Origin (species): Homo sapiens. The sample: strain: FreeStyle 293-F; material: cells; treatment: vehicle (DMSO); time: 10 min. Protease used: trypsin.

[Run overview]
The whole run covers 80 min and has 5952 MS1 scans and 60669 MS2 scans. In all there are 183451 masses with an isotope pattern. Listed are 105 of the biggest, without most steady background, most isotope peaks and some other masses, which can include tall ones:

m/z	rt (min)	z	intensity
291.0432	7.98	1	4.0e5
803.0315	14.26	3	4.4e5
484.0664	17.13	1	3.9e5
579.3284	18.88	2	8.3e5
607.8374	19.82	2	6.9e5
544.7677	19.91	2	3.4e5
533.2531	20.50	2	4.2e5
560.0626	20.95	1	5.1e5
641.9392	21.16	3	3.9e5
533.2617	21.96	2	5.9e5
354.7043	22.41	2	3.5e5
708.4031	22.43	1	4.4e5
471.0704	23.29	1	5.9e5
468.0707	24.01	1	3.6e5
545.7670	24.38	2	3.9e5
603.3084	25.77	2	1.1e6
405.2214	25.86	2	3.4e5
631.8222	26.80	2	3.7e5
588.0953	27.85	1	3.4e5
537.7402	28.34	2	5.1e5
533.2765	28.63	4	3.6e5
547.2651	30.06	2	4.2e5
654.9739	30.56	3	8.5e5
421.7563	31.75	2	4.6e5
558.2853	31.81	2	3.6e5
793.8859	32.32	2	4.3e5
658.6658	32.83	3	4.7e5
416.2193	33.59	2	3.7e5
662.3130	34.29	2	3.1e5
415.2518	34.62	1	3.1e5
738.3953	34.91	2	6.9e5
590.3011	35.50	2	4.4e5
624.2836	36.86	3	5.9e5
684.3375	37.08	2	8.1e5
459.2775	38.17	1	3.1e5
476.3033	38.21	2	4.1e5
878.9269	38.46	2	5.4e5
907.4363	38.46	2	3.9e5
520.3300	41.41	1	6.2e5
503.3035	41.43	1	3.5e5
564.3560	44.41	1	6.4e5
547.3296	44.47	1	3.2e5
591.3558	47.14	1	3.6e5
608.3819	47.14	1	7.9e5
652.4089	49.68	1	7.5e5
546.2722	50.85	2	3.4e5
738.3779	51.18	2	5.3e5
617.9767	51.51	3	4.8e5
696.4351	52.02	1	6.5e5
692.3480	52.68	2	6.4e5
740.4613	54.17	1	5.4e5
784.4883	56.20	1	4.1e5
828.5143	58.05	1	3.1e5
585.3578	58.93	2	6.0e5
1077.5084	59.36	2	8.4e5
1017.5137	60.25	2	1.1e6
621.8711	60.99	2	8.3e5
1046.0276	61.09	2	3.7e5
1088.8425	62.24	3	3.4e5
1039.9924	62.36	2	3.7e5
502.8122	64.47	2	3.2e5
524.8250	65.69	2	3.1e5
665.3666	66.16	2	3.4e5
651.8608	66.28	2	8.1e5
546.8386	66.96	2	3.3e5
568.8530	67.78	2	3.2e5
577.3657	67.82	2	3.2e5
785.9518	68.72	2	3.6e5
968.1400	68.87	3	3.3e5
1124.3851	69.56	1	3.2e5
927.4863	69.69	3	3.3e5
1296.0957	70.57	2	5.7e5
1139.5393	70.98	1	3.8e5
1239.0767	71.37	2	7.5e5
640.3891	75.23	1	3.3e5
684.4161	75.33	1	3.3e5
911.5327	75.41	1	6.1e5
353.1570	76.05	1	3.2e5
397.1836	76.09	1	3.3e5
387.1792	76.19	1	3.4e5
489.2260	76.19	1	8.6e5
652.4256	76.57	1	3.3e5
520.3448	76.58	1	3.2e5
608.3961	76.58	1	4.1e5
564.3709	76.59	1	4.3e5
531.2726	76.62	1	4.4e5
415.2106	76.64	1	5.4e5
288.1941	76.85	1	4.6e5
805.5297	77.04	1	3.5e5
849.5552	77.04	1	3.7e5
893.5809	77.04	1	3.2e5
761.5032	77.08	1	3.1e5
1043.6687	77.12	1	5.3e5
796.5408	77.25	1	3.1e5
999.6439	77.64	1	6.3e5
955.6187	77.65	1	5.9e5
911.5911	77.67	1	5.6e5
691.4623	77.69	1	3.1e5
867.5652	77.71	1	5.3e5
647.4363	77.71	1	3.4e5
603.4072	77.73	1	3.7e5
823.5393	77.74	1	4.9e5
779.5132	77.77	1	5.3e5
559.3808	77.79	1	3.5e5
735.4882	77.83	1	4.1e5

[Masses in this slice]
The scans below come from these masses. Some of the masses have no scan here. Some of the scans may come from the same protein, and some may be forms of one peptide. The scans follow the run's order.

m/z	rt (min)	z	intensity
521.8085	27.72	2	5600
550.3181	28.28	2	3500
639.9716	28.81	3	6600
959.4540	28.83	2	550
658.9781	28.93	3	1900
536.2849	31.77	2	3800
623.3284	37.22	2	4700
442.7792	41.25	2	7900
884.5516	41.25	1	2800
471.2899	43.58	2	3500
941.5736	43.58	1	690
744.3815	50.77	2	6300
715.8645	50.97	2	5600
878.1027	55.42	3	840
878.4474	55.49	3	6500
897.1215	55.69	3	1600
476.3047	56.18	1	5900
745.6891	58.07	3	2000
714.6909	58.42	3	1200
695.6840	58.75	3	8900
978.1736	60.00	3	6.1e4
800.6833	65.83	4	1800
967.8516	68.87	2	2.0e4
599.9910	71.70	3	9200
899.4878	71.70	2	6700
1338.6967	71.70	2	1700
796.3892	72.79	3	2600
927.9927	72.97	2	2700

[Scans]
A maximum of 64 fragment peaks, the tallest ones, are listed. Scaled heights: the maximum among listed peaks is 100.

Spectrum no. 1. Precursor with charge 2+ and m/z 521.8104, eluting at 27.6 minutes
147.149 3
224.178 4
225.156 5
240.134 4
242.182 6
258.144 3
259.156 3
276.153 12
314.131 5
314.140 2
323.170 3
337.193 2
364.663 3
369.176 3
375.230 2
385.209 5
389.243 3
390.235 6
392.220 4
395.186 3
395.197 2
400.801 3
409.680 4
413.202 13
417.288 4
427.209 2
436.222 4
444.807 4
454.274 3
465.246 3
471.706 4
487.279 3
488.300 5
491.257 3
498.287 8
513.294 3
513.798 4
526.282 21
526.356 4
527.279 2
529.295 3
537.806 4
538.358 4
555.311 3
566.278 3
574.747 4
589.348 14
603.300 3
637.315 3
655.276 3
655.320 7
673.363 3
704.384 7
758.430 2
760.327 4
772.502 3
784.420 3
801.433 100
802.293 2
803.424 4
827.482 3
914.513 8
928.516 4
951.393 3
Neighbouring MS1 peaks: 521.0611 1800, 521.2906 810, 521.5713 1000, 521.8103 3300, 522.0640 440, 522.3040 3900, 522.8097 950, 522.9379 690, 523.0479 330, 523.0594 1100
Ranking:
- KIPDTVLEK, probability 99%
Protein: DNA-dependent protein kinase catalytic subunit (PRKDC, P78527)
Annotation:
  224.178 b2-H2O+
  225.156 b2-NH3+
  242.182 b2+
  258.144 y2-H2O+
  276.153 y2+
  314.131 internal PDT
  375.230 b7-H2O++
  389.243 y3+
  392.220 y7-H2O++
  413.202 internal PDTV
  454.274 b4+
  488.300 y4+
  513.294 prec-NH3++
  513.798 prec-NH3++ iso1
  526.282 internal PDTVL
  555.311 b5+
  589.348 y5+
  704.384 y6+
  784.420 y7-NH3+
  801.433 y7+
  914.513 y8+

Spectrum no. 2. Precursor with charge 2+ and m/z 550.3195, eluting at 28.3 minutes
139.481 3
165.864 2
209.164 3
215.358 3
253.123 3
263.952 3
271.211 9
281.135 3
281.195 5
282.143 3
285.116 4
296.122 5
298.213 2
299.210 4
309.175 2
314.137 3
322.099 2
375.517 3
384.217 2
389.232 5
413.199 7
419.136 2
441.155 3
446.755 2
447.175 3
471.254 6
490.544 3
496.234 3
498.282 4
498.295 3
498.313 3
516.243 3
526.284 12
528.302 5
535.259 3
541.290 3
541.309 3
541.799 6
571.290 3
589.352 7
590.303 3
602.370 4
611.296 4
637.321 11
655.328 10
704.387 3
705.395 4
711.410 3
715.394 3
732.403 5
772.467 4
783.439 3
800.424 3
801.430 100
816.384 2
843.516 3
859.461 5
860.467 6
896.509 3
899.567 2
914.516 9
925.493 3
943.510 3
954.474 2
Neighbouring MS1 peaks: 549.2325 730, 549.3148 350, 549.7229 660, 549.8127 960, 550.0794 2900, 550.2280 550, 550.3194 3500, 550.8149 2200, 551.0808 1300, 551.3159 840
Compared with scan 1, the neutral mass is about 57.02 Da heavier. The peaks in common include scan 1's y3+, y5+, y6+, y7+ and y8+.
Ranking:
- [+57.0215]-KIPDTVLEK, probability 85%
Protein: DNA-dependent protein kinase catalytic subunit (PRKDC, P78527)
Annotation:
  271.211 a2+
  281.195 b2-H2O+
  299.210 b2+
  389.232 y3+
  413.199 internal PDTV
  526.284 internal PDTVL
  541.309 prec-H2O++
  541.799 prec-NH3++
  589.352 y5+
  655.328 internal PDTVLE
  704.387 y6+
  711.410 b6+
  783.439 y7-H2O+
  801.430 y7+
  896.509 y8-H2O+
  914.516 y8+

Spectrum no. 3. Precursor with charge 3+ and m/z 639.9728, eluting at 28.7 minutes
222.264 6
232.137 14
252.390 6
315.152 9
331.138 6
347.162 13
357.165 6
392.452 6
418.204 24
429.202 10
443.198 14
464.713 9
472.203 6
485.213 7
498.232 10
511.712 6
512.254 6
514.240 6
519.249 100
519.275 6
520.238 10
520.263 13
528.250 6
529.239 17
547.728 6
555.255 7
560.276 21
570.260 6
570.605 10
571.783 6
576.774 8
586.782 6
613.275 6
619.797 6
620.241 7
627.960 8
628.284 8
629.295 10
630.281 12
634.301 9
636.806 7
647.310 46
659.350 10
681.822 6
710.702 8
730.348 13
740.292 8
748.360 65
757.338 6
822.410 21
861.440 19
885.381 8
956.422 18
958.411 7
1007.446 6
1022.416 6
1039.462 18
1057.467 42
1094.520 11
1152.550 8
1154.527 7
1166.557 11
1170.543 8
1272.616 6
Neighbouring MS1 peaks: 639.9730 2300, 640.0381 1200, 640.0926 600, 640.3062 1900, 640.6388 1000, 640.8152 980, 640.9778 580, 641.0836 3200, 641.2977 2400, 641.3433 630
Ranking:
- ATQQQHDFTLTQTADGR, probability 99%
Protein: DNA-dependent protein kinase catalytic subunit (PRKDC, P78527)
Annotation:
  232.137 y2+
  315.152 y6-H2O++
  347.162 y3+
  418.204 y4+
  429.202 b4+
  519.249 y5+
  520.238 b9-H2O++
  529.239 b9++
  576.774 b10-H2O++
  629.295 y6-H2O+
  630.281 y6-NH3+
  634.301 prec-NH3+++
  647.310 y6+
  730.348 y7-H2O+
  748.360 y7+
  861.440 y8+
  956.422 b8+
  1039.462 b9-H2O+
  1057.467 b9+
  1152.550 b10-H2O+
  1170.543 b10+

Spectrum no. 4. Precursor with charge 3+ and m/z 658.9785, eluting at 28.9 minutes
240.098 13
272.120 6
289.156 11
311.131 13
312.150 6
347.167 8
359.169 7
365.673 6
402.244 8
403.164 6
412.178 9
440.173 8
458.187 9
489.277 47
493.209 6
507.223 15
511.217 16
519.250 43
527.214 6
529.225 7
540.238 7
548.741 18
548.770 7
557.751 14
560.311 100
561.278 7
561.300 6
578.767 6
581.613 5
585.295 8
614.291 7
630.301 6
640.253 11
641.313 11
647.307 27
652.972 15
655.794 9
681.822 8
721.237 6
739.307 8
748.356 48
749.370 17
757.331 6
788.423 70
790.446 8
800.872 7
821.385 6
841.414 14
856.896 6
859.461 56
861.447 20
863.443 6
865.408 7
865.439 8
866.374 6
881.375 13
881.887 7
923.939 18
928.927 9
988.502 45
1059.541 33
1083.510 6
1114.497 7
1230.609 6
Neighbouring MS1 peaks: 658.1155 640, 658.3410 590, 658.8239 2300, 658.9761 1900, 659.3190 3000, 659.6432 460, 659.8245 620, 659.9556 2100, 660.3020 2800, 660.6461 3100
Relative to scan 3, this peptide measures about 57.02 Da heavier. Recurring here: that scan's y3+, y5+, y6+, y7+ and y8+. Moved by the same mass, divided by the ion's charge: scan 3's b9+ to 1114.497, b9++ to 557.751.
Ranking:
- [+57.0215]-ATQQQHDFTLTQTADGR, probability 55%
- ATQQQH[+57.0215]DFTLTQTADGR, probability 10%
Same sequence; the site is what is uncertain.
Protein: DNA-dependent protein kinase catalytic subunit (PRKDC, P78527), if the peptide is right
Annotation for the leading candidate:
  347.167 y3+
  365.673 y7-H2O++
  507.223 b8++
  519.250 y5+
  548.741 b9-H2O++
  557.751 b9++
  614.291 b5+
  647.307 y6+
  652.972 prec-H2O+++
  748.356 y7+
  800.872 y14-NH3++
  861.447 y8+
  866.374 b7+
  923.939 y16++
  1114.497 b9+

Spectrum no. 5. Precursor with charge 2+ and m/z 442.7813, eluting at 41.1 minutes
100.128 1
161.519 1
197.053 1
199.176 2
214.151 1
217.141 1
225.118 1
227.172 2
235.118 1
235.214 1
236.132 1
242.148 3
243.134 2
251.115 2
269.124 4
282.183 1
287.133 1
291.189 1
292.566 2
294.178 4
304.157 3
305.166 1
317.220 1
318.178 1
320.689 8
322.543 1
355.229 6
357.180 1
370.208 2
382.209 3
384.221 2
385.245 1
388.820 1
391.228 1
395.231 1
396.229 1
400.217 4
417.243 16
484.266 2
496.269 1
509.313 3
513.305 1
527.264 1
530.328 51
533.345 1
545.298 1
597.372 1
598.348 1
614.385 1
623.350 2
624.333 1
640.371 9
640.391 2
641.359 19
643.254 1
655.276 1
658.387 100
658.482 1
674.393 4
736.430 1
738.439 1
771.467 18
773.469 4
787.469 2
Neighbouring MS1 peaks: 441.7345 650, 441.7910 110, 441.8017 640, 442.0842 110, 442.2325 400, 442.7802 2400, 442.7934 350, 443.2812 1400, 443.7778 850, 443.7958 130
Ranking:
- LLQIIER, probability 99%
Protein: DNA-dependent protein kinase catalytic subunit (PRKDC, P78527)
Annotation:
  199.176 a2+
  227.172 b2+
  242.148 internal LQ
  243.134 internal IE
  287.133 y2-NH3+
  304.157 y2+
  320.689 y5-H2O++
  355.229 b3+
  400.217 y3-NH3+
  417.243 y3+
  513.305 y4-NH3+
  530.328 y4+
  640.371 y5-H2O+
  641.359 y5-NH3+
  658.387 y5+
  771.467 y6+

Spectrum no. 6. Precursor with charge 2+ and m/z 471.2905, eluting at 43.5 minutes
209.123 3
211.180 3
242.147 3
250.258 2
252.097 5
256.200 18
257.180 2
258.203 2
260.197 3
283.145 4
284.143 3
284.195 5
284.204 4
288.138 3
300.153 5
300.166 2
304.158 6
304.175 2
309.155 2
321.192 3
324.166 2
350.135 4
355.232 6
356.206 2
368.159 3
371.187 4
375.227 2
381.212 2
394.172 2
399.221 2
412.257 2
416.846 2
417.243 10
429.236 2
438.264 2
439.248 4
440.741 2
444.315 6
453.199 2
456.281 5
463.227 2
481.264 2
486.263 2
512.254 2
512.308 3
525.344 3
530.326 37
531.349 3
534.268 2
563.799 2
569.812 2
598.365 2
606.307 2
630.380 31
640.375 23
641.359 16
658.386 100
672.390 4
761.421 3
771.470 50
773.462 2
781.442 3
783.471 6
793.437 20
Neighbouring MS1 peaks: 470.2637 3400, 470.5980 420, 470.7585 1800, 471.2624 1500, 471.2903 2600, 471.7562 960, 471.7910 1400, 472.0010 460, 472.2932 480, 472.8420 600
Relative to scan 5, this peptide measures about 57.02 Da heavier. Shared peaks include that scan's y2+, y3+, y4+, y5+ and y6+. Shifted by that mass: scan 5's b2+ to 284.195, b3+ to 412.257.
Ranking:
- [+57.0215]-LLQIIER, probability 85%
Protein: DNA-dependent protein kinase catalytic subunit (PRKDC, P78527)
Annotation:
  242.147 internal LQ
  256.200 a2+
  284.195 b2+
  304.158 y2+
  355.232 internal LQI
  412.257 b3+
  417.243 y3+
  525.344 b4+
  530.326 y4+
  640.375 y5-H2O+
  641.359 y5-NH3+
  658.386 y5+
  771.470 y6+

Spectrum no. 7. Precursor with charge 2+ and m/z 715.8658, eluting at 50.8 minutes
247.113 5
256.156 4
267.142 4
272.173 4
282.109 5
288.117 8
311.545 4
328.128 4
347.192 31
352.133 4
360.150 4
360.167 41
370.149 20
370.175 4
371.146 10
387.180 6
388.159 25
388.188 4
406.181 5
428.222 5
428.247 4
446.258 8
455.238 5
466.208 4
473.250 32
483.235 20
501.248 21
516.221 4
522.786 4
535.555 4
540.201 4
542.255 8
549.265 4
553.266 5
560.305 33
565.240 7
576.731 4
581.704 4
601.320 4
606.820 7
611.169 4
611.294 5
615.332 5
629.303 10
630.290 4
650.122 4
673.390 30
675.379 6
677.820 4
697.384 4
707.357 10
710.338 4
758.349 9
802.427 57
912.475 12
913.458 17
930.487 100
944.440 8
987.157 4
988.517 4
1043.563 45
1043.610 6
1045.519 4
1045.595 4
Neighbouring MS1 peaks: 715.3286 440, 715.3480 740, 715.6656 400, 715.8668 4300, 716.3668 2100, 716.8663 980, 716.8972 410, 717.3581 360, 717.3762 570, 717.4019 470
Ranking:
- GGSWIQEINVAEK, probability 99%
Protein: DNA-dependent protein kinase catalytic subunit (PRKDC, P78527)
Annotation:
  347.192 y3+
  360.167 a4+
  370.149 b4-H2O+
  388.159 b4+
  428.247 y4-H2O+
  446.258 y4+
  473.250 a5+
  483.235 b5-H2O+
  501.248 b5+
  560.305 y5+
  606.820 y10-NH3++
  611.294 b6-H2O+
  615.332 y10++
  629.303 b6+
  673.390 y6+
  707.357 prec-NH3++
  758.349 b7+
  802.427 y7+
  912.475 y8-H2O+
  913.458 y8-NH3+
  930.487 y8+
  1043.563 y9+

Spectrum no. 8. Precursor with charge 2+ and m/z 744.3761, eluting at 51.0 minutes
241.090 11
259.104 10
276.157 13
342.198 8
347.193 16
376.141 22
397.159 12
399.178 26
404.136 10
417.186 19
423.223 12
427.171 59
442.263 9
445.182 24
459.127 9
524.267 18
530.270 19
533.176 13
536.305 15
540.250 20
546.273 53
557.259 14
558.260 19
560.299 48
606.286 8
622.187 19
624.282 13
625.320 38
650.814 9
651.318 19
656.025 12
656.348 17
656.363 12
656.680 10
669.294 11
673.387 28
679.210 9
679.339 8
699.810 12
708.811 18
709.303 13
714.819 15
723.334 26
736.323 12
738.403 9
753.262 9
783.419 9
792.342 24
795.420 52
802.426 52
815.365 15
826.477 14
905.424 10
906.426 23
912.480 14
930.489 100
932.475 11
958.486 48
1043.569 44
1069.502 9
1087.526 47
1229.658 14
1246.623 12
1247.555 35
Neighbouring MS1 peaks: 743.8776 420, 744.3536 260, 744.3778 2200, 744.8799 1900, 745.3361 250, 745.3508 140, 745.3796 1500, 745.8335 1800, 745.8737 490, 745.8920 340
Against scan 7, this peptide measures about 57.02 Da heavier. Recurring here: that scan's y3+, y5+, y6+, y7+, y8+ and y9+. Shifted by that mass: scan 7's b4+ to 445.182, b5+ to 558.260, b7+ to 815.365.
Ranking:
- [+57.0215]-GGSWIQEINVAEK, probability 65%
Protein: DNA-dependent protein kinase catalytic subunit (PRKDC, P78527), if the peptide is right
Annotation:
  241.090 b3-H2O+
  259.104 b3+
  276.157 y2+
  347.193 y3+
  417.186 a4+
  427.171 b4-H2O+
  445.182 b4+
  530.270 a5+
  540.250 b5-H2O+
  558.260 b5+
  560.299 y5+
  656.363 y6-NH3+
  669.294 b6-NH3+
  673.387 y6+
  802.426 y7+
  815.365 b7+
  912.480 y8-H2O+
  930.489 y8+
  1043.569 y9+
  1229.658 y10+

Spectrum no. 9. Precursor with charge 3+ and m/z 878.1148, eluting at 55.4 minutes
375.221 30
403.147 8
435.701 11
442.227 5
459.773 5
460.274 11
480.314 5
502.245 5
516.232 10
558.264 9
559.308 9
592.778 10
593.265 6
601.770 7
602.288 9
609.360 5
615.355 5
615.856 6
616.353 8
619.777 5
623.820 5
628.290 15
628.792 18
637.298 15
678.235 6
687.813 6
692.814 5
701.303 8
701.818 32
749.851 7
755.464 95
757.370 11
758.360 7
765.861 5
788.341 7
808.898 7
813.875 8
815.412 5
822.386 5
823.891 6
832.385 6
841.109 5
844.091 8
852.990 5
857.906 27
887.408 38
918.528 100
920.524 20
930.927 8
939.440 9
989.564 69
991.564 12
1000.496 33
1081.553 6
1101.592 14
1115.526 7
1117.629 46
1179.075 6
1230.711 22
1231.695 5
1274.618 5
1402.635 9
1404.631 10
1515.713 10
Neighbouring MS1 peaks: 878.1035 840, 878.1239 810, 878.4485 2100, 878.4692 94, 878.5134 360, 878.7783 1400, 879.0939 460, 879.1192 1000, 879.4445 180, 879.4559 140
Ranking:
- KEEENASVIDSAELQAYPALVVEK, probability 99%
Protein: DNA-dependent protein kinase catalytic subunit (PRKDC, P78527)
Annotation:
  375.221 y3+
  403.147 internal DSAE
  435.701 b8-NH3++
  442.227 internal AELQ
  459.773 y8++
  480.314 internal PALVV
  516.232 b4+
  558.264 b10++
  559.308 y10++
  592.778 b11-H2O++
  593.265 b11-NH3++
  601.770 b11++
  609.360 internal PALVVE
  615.856 y11++
  616.353 y11++ iso1
  628.290 b12-H2O++
  628.792 b12-NH3++
  637.298 b12++
  692.814 b13-H2O++
  701.303 b6+
  701.818 b13++
  749.851 b14-NH3++
  755.464 y7+
  758.360 b14++
  788.341 b7+
  813.875 b15-NH3++
  822.386 b15++
  857.906 b16++
  887.408 b8+
  918.528 y8+
  930.927 b17-NH3++
  939.440 b17++
  989.564 y9+
  1000.496 b9+
  1115.526 b10+
  1117.629 y10+
  1179.075 b22++
  1230.711 y11+
  1402.635 b13+
  1515.713 b14+

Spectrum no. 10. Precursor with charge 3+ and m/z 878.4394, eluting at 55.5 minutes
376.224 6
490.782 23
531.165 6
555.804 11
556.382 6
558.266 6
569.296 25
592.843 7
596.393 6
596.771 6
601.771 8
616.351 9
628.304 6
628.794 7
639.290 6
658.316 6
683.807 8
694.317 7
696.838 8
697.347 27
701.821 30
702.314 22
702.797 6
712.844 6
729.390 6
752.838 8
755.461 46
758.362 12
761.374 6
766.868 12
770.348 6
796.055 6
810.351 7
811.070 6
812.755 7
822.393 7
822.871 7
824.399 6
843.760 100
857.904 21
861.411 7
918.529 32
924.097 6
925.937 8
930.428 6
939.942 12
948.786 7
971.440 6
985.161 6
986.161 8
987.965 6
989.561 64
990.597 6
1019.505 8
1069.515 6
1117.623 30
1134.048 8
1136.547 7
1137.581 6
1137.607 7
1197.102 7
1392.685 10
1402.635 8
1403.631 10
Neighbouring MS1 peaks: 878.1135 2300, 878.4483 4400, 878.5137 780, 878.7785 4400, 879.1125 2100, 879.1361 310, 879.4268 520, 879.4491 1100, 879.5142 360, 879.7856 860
Ranking:
- KEEENASVIDSAELQAYPALVVEK at M+1, probability 85%
Protein: DNA-dependent protein kinase catalytic subunit (PRKDC, P78527)
Annotation:
  558.266 b10++
  601.771 b11++
  628.304 b12-H2O++
  628.794 b12-NH3++
  701.821 b13++
  755.461 y7+
  758.362 b14++
  822.393 b15++
  857.904 b16++
  918.529 y8+
  930.428 b17-H2O++
  987.965 b18++
  989.561 y9+
  1117.623 y10+
  1402.635 b13+
  1403.631 b13+ iso1

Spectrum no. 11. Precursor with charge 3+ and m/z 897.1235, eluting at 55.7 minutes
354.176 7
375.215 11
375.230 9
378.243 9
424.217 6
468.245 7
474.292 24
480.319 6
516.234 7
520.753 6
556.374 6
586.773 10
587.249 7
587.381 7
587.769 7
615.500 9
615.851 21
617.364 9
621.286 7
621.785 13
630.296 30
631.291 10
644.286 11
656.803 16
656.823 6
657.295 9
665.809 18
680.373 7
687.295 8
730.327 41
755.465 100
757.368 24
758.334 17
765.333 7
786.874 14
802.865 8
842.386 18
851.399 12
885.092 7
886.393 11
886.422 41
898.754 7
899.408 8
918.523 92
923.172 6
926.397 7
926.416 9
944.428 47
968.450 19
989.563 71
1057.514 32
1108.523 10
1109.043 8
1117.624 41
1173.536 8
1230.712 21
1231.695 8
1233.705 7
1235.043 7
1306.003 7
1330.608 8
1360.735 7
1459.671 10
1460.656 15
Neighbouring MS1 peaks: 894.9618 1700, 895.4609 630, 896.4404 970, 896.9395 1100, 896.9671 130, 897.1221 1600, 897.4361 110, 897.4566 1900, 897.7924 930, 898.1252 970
Ranking:
- [+57.0215]-KEEENASVIDSAELQAYPALVVEK, probability 35%
- KE[+57.0215]EENASVIDSAELQAYPALVVEK, probability 10%
- KEEE[+57.0215]NASVIDSAELQAYPALVVEK, probability 10%
- KEE[+57.0215]ENASVIDSAELQAYPALVVEK, probability 10%
Same sequence; the site is what is uncertain.
Protein: DNA-dependent protein kinase catalytic subunit (PRKDC, P78527), if the peptide is right
Annotation for the leading candidate:
  375.230 y3+
  378.243 y7++
  474.292 y4+
  480.319 internal PALVV
  520.753 b9-NH3++
  586.773 b10++
  587.381 y5+
  615.851 y11++
  621.286 b11-H2O++
  621.785 b11-NH3++
  630.296 b11++
  656.803 b12-H2O++
  657.295 b12-NH3++
  665.809 b12++
  680.373 y12++
  687.295 b5+
  730.327 b13++
  755.465 y7+
  758.334 b6+
  786.874 b14++
  842.386 b15-NH3++
  886.422 b16++
  918.523 y8+
  926.416 b8-H2O+
  944.428 b8+
  989.563 y9+
  1057.514 b9+
  1108.523 b20++
  1117.624 y10+
  1230.712 y11+
  1330.608 b12+
  1459.671 b13+

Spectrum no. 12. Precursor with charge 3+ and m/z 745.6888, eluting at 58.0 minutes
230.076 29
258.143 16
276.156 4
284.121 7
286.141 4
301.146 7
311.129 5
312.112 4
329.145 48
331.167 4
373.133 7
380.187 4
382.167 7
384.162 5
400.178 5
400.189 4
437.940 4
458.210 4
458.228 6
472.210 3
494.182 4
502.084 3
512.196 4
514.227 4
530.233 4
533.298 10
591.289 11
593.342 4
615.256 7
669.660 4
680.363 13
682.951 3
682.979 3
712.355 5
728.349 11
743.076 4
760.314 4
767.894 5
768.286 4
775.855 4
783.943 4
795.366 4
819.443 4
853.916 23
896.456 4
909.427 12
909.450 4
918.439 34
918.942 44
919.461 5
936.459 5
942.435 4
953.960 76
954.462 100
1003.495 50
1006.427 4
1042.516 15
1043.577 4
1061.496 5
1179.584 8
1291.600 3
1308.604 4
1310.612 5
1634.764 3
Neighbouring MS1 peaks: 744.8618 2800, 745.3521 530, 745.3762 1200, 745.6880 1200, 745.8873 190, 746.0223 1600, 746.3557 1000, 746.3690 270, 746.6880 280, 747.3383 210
Ranking:
- [+57.0215]-GDVAEGDLIEHFSQFGTVEK, probability 70%
Protein: Heterogeneous nuclear ribonucleoprotein A0 (HNRNPA0, Q13151), if the peptide is right
Annotation:
  230.076 b2+
  258.143 y2-H2O+
  276.156 y2+
  286.141 internal DVA
  301.146 a3+
  311.129 b3-H2O+
  329.145 b3+
  373.133 internal AEGD
  382.167 b4-H2O+
  400.178 b4+
  533.298 y5+
  680.363 y6+
  767.894 y13++
  853.916 y15++
  909.427 b9-H2O+
  909.450 y16-H2O++
  918.439 y16++
  918.942 y16++ iso1
  953.960 y17++
  954.462 y17++ iso1
  1003.495 y18++
  1042.516 y9+
  1179.584 y10+
  1291.600 y11-NH3+
  1308.604 y11+

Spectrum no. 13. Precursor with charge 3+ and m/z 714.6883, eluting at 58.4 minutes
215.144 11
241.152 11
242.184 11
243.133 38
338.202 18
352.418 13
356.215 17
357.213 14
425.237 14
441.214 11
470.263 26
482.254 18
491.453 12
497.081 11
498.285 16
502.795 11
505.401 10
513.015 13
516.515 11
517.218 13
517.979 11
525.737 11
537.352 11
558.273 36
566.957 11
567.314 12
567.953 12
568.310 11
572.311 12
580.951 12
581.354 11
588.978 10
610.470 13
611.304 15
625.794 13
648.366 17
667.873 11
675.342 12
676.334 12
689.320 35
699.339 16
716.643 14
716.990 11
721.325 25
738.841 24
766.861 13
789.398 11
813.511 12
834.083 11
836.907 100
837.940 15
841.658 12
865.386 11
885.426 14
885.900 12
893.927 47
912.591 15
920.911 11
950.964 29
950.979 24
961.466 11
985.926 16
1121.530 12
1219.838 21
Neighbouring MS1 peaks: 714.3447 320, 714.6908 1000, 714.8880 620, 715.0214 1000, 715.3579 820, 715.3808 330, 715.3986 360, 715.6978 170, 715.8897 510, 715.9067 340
Ranking:
- ELLNPVVEFVSH[+57.0215]PSTTC[+57.0215]R, probability 35%
- ELLNPVVE[+57.0215]FVSHPSTTC[+57.0215]R, probability 5%
Same sequence; the site is what is uncertain.
Protein: DNA-dependent protein kinase catalytic subunit (PRKDC, P78527), if the peptide is right
Annotation for the leading candidate:
  243.133 b2+
  338.202 b3-H2O+
  356.215 b3+
  425.237 internal PVVE
  470.263 b4+
  567.314 b5+
  648.366 b6-H2O+
  689.320 y11++
  721.325 y6+
  738.841 y12++
  836.907 y14++
  885.426 y15-NH3++
  893.927 y15++

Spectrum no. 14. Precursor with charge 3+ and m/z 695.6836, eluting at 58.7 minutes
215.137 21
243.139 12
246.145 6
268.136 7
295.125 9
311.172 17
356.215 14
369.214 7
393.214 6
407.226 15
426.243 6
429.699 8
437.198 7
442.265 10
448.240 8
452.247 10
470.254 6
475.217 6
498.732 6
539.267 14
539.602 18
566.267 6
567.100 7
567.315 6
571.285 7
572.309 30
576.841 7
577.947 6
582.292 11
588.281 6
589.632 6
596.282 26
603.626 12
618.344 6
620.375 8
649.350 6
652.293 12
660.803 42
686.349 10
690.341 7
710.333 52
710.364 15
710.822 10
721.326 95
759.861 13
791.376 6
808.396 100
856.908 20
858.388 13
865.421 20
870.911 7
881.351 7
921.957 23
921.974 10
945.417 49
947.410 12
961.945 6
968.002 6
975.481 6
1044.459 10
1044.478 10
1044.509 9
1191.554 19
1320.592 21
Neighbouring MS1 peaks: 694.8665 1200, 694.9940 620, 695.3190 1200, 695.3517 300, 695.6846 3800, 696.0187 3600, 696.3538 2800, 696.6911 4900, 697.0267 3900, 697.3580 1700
Ranking:
- ELLNPVVEFVSHPSTTC[+57.0215]R, probability 99%
Protein: DNA-dependent protein kinase catalytic subunit (PRKDC, P78527)
Annotation:
  215.137 a2+
  311.172 internal NPV
  356.215 b3+
  429.699 y7++
  442.265 a4+
  452.247 b4-H2O+
  470.254 b4+
  567.315 b5+
  572.309 internal PVVEF
  596.282 y10++
  649.350 b6-NH3+
  652.293 y11-NH3++
  660.803 y11++
  710.333 y12++
  721.326 y6+
  759.861 y13++
  808.396 y14++
  856.908 y15-NH3++
  858.388 y7+
  865.421 y15++
  921.957 y16++
  945.417 y8+
  1044.478 y9+
  1191.554 y10+
  1320.592 y11+

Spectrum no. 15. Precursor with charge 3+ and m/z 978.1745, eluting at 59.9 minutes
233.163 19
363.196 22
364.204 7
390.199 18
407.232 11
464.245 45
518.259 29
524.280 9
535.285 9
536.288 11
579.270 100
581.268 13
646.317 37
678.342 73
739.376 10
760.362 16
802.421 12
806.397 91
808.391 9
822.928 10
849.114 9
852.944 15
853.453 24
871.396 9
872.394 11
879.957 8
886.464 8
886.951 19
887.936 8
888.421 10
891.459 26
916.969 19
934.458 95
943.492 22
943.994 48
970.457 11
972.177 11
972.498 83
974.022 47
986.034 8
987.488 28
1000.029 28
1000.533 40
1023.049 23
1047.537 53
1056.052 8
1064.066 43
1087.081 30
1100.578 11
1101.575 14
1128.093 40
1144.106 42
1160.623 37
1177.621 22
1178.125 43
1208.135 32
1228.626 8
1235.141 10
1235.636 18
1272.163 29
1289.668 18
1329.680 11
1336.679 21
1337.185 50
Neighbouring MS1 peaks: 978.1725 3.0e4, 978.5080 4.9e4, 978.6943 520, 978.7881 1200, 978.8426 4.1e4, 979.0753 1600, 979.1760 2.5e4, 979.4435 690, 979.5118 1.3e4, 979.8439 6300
Ranking:
- FLEQQNQVLQTKWELLQQVDTSTR, probability 99%
Protein: Keratin, type II cytoskeletal 1 (KRT1, P04264) (or a close relative), a common contaminant
Annotation:
  233.163 a2+
  363.196 y3+
  390.199 b3+
  464.245 y4+
  518.259 b4+
  524.280 y9++
  579.270 y5+
  646.317 b5+
  678.342 y6+
  760.362 b6+
  802.421 y13++
  806.397 y7+
  852.944 y14++
  853.453 y14++ iso1
  871.396 b7-NH3+
  886.951 b14++
  888.421 b7+
  891.459 y22+++
  916.969 y15++
  934.458 y8+
  943.492 b15++
  943.994 b15++ iso1
  970.457 b8-NH3+
  972.177 prec-H2O+++
  972.498 prec-NH3+++
  987.488 b8+
  1000.029 b16++
  1000.533 b16++ iso1
  1023.049 y17++
  1047.537 y9+
  1064.066 b17++
  1087.081 y18++
  1100.578 b9+
  1101.575 b9+ iso1
  1128.093 b18++
  1144.106 y19++
  1160.623 y10+
  1177.621 b19++
  1178.125 b19++ iso1
  1208.135 y20++
  1228.626 b10+
  1235.141 b20++
  1235.636 b20++ iso1
  1272.163 y21++
  1289.668 y11+
  1329.680 b11+
  1336.679 y22++
  1337.185 y22++ iso1

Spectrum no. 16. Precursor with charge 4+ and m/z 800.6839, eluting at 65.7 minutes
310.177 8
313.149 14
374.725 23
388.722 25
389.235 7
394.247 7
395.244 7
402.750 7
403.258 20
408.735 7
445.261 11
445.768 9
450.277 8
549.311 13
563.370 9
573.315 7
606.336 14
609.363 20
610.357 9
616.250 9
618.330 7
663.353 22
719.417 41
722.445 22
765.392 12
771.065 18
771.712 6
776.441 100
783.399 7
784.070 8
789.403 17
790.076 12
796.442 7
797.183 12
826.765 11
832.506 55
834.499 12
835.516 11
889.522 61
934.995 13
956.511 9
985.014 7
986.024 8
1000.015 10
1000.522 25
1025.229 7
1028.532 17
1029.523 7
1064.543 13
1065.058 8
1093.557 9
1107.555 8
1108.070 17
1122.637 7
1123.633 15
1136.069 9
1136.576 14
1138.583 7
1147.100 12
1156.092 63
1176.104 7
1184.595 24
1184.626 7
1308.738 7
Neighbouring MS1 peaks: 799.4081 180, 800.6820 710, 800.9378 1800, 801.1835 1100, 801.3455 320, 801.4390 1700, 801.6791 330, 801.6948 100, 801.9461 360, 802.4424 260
Ranking:
- [+57.0215]-AGLLHNILPSQSTDLHHSVGTELLSLVYK, probability 20%
- AGLLH[+57.0215]NILPSQSTDLHHSVGTELLSLVYK, probability 10%
Same sequence; the site is what is uncertain.
Protein: DNA-dependent protein kinase catalytic subunit (PRKDC, P78527), if the peptide is right
Annotation for the leading candidate:
  310.177 y2+
  313.149 internal PSQ
  388.722 b7++
  394.247 b4-H2O+
  445.261 b8++
  549.311 b5+
  609.363 y5+
  616.250 internal PSQSTD
  663.353 b6+
  722.445 y6+
  771.065 y21+++
  776.441 b7+
  826.765 b23+++
  835.516 y7+
  889.522 b8+
  956.511 y17++
  1000.015 y18++
  1107.555 y20++
  1122.637 y10+
  1147.100 y21-H2O++
  1156.092 y21++
  1184.626 b11-NH3+
  1308.738 y12+

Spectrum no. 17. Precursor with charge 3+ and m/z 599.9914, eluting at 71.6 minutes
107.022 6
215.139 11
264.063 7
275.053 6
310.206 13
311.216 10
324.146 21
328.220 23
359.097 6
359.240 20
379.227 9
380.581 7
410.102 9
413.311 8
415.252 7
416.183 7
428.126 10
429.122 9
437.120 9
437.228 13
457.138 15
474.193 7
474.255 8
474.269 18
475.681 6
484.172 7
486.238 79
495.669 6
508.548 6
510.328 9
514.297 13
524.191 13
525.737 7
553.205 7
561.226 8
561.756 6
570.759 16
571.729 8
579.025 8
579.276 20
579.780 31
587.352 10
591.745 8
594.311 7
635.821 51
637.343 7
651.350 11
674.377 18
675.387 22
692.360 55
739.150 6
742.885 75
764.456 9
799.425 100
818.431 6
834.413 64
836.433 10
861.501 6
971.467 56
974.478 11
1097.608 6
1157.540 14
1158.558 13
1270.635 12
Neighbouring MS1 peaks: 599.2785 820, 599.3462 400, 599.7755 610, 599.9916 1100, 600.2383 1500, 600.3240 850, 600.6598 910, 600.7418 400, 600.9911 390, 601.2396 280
Ranking:
- SLLTLLWHC[+57.0215]SLDALR, probability 99%
Protein: DNA-dependent protein kinase catalytic subunit (PRKDC, P78527)
Annotation:
  215.139 internal LT
  324.146 internal WH
  328.220 internal LLT
  359.240 y3+
  415.252 b4+
  437.228 internal LWH
  474.269 y4+
  484.172 internal WHC[+57.0215]
  486.238 y8++
  510.328 b5-H2O+
  514.297 internal TLLW
  570.759 y9-NH3++
  579.276 y9++
  587.352 y5+
  594.311 prec-NH3+++
  635.821 y10++
  674.377 y6+
  692.360 y11++
  742.885 y12++
  799.425 y13++
  834.413 y7+
  971.467 y8+
  1157.540 y9+
  1270.635 y10+

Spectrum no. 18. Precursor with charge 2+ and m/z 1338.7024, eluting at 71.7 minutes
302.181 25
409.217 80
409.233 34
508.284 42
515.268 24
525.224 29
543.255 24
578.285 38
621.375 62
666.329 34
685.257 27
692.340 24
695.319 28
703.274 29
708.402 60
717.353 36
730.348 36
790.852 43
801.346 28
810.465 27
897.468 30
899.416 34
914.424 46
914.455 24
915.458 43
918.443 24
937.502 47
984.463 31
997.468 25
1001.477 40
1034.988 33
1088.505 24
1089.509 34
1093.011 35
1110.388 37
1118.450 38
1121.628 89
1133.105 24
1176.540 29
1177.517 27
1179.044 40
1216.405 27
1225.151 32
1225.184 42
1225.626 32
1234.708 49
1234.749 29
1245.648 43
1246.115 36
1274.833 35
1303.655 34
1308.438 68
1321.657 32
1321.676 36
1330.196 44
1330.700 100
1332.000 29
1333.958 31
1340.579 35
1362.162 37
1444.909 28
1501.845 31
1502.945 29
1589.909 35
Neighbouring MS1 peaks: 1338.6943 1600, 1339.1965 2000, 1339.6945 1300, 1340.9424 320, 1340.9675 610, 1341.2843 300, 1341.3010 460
Ranking:
- [+57.0215]-GLGQEC[+57.0215]VLSSSPAVLALQTSLVFSR, probability 30%
- GLGQE[+57.0215]C[+57.0215]VLSSSPAVLALQTSLVFSR, probability 15%
Same sequence; the site is what is uncertain.
Protein: DNA-dependent protein kinase catalytic subunit (PRKDC, P78527), if the peptide is right
Annotation for the leading candidate:
  409.217 y3+
  508.284 y4+
  525.224 b5-NH3+
  621.375 y5+
  685.257 b6-NH3+
  708.402 y6+
  801.346 b7+
  914.455 b8+
  937.502 y8+
  984.463 b9-NH3+
  1001.477 b9+
  1088.505 b10+
  1121.628 y10+
  1225.151 y23++
  1234.708 y11+
  1330.196 prec-NH3++
  1330.700 prec-NH3++ iso1
  1501.845 y14+

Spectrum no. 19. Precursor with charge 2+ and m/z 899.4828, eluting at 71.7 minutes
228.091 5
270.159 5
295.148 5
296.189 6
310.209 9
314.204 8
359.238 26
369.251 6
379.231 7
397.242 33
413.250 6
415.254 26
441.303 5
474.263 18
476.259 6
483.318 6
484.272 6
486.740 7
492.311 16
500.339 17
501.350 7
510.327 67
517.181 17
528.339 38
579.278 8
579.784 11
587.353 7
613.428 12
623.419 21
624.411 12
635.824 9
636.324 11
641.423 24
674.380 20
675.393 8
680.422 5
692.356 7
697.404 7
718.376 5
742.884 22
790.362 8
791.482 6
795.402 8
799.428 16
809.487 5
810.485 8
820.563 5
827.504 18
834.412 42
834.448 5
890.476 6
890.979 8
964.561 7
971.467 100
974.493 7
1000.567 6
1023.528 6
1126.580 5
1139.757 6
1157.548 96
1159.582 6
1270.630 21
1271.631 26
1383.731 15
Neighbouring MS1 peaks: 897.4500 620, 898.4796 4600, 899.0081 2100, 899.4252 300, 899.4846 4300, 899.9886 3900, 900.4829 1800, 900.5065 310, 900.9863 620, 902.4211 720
The same neutral mass as scan 17, at another charge and at about the same time. Shared peaks include scan 17's y8+, y9+, y9++, y10+, y10++, y11++, y12++ and y13++.
Ranking:
- SLLTLLWHC[+57.0215]SLDALR, probability 99%
Protein: DNA-dependent protein kinase catalytic subunit (PRKDC, P78527)
Annotation:
  314.204 b3+
  359.238 y3+
  397.242 b4-H2O+
  413.250 internal LLW
  415.254 b4+
  441.303 internal LLTL
  474.263 y4+
  500.339 a5+
  510.327 b5-H2O+
  528.339 b5+
  579.278 y9++
  579.784 y9++ iso1
  587.353 y5+
  613.428 a6+
  623.419 b6-H2O+
  635.824 y10++
  636.324 y10++ iso1
  641.423 b6+
  674.380 y6+
  692.356 y11++
  742.884 y12++
  799.428 y13++
  809.487 b7-H2O+
  827.504 b7+
  834.412 y7+
  890.476 prec-H2O++
  890.979 prec-NH3++
  964.561 b8+
  971.467 y8+
  1157.548 y9+
  1270.630 y10+
  1271.631 y10+ iso1
  1383.731 y11+

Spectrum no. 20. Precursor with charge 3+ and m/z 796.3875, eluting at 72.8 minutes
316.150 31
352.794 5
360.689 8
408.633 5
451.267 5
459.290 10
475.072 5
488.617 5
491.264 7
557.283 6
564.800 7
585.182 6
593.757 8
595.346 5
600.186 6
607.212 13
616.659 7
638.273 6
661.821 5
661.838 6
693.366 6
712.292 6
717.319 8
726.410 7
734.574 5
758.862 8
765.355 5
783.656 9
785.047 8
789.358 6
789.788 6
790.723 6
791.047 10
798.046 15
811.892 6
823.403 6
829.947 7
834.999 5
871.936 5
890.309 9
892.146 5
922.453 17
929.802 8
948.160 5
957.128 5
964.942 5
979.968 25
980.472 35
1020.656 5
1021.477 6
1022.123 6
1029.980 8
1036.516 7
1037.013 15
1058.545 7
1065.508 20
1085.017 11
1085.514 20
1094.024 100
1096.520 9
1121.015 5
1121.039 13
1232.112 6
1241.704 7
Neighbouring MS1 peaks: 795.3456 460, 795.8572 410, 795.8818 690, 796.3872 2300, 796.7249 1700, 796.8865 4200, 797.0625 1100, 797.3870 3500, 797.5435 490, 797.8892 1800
Ranking:
- SLDLDSIIAEVKAQYEDIAQK with a calcium ion in place of two protons (+37.947 Da); the site is not settled, probability 40%
Protein: Keratin, type II cytoskeletal 1 (KRT1, P04264) (or a close relative), a common contaminant, if the peptide is right
Annotation:
  316.150 b3+
  459.290 y4+
  557.283 y5-NH3+
  661.821 b12++
  790.723 prec-NH3+++
  922.453 y16++
  964.942 b17++
  979.968 y17++
  980.472 y17++ iso1
  1021.477 b18++
  1036.516 y18++
  1037.013 y18++ iso1
  1065.508 y9+
  1085.017 y19-H2O++
  1085.514 y19-NH3++
  1094.024 y19++
  1121.039 b20++

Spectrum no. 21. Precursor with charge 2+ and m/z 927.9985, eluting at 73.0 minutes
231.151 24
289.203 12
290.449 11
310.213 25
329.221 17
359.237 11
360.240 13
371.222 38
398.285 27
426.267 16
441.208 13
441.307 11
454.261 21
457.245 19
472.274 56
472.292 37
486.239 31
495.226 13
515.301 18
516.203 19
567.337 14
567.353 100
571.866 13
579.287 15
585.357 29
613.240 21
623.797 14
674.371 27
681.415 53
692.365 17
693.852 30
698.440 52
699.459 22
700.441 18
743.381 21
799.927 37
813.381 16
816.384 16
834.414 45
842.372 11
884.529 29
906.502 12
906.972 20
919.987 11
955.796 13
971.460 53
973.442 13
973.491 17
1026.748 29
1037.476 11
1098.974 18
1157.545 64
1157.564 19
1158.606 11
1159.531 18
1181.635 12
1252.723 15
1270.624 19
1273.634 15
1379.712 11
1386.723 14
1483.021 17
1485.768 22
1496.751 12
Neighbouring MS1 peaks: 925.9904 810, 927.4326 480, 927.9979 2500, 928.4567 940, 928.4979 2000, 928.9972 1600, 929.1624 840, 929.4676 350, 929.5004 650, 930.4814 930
Against scan 17, the neutral mass is about 57.03 Da heavier. Shared peaks include scan 17's y6+, y7+, y8+, y8++, y9+, y9++, y10+ and y11++. Shifted by that mass: that scan's b4+ to 472.274.
Ranking:
- [+57.0215]-SLLTLLWHC[+57.0215]SLDALR, probability 75%
Protein: DNA-dependent protein kinase catalytic subunit (PRKDC, P78527), if the peptide is right
Annotation:
  359.237 y3+
  371.222 b3+
  441.307 internal LLTL
  454.261 b4-H2O+
  457.245 y4-NH3+
  472.274 b4+
  486.239 y8++
  567.353 b5-H2O+
  579.287 y9++
  585.357 b5+
  674.371 y6+
  692.365 y11++
  698.440 b6+
  816.384 y7-H2O+
  834.414 y7+
  884.529 b7+
  971.460 y8+
  1157.545 y9+
  1181.635 b9+
  1270.624 y10+
  1496.751 b12+

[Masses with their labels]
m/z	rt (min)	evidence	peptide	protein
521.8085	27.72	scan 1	KIPDTVLEK	PRKDC
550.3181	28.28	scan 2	[+57.0215]-KIPDTVLEK	PRKDC
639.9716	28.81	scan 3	ATQQQHDFTLTQTADGR	PRKDC
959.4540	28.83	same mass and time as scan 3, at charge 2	ATQQQHDFTLTQTADGR	PRKDC
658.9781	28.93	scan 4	[+57.0215]-ATQQQHDFTLTQTADGR (uncertain)	PRKDC, if the peptide is right
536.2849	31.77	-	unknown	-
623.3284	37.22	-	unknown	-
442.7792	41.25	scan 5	LLQIIER	PRKDC
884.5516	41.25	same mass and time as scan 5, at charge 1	LLQIIER	PRKDC
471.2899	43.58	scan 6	[+57.0215]-LLQIIER	PRKDC
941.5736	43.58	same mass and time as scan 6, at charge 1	[+57.0215]-LLQIIER	PRKDC
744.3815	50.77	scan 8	[+57.0215]-GGSWIQEINVAEK (uncertain)	PRKDC, if the peptide is right
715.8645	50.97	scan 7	GGSWIQEINVAEK	PRKDC
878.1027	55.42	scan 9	KEEENASVIDSAELQAYPALVVEK	PRKDC
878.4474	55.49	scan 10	KEEENASVIDSAELQAYPALVVEK at M+1	PRKDC
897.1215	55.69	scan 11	[+57.0215]-KEEENASVIDSAELQAYPALVVEK (only a guess)	PRKDC, if the peptide is right
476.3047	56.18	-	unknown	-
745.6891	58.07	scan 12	[+57.0215]-GDVAEGDLIEHFSQFGTVEK (uncertain)	HNRNPA0, if the peptide is right
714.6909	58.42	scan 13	ELLNPVVEFVSH[+57.0215]PSTTC[+57.0215]R (only a guess)	PRKDC, if the peptide is right
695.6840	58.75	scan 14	ELLNPVVEFVSHPSTTC[+57.0215]R	PRKDC
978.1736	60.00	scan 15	FLEQQNQVLQTKWELLQQVDTSTR	KRT1 (or a close relative), a contaminant
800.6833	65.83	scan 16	[+57.0215]-AGLLHNILPSQSTDLHHSVGTELLSLVYK (only a guess)	PRKDC, if the peptide is right
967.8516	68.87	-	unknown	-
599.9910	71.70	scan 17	SLLTLLWHC[+57.0215]SLDALR	PRKDC
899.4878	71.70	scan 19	SLLTLLWHC[+57.0215]SLDALR	PRKDC
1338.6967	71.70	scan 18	[+57.0215]-GLGQEC[+57.0215]VLSSSPAVLALQTSLVFSR (only a guess)	PRKDC, if the peptide is right
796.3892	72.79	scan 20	SLDLDSIIAEVKAQYEDIAQK plus a calcium ion in place of two protons (+37.947 Da), site not determined (only a guess)	KRT1 (or a close relative), a contaminant, if the peptide is right
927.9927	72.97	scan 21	[+57.0215]-SLLTLLWHC[+57.0215]SLDALR (uncertain)	PRKDC, if the peptide is right

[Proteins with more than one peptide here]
- Scans 1, 2, 3, 5, 6, 7, 9, 10, 14, 17 and 19: 7 peptides of DNA-dependent protein kinase catalytic subunit (PRKDC, P78527). These scans cover residues 165-173, 1823-1837, 2453-2470, 2637-2653, 3426-3449, 3468-3474 and 4024-4036 of its 4128 residues. Scans 4, 8, 11, 13, 16, 18 and 21 may belong here too.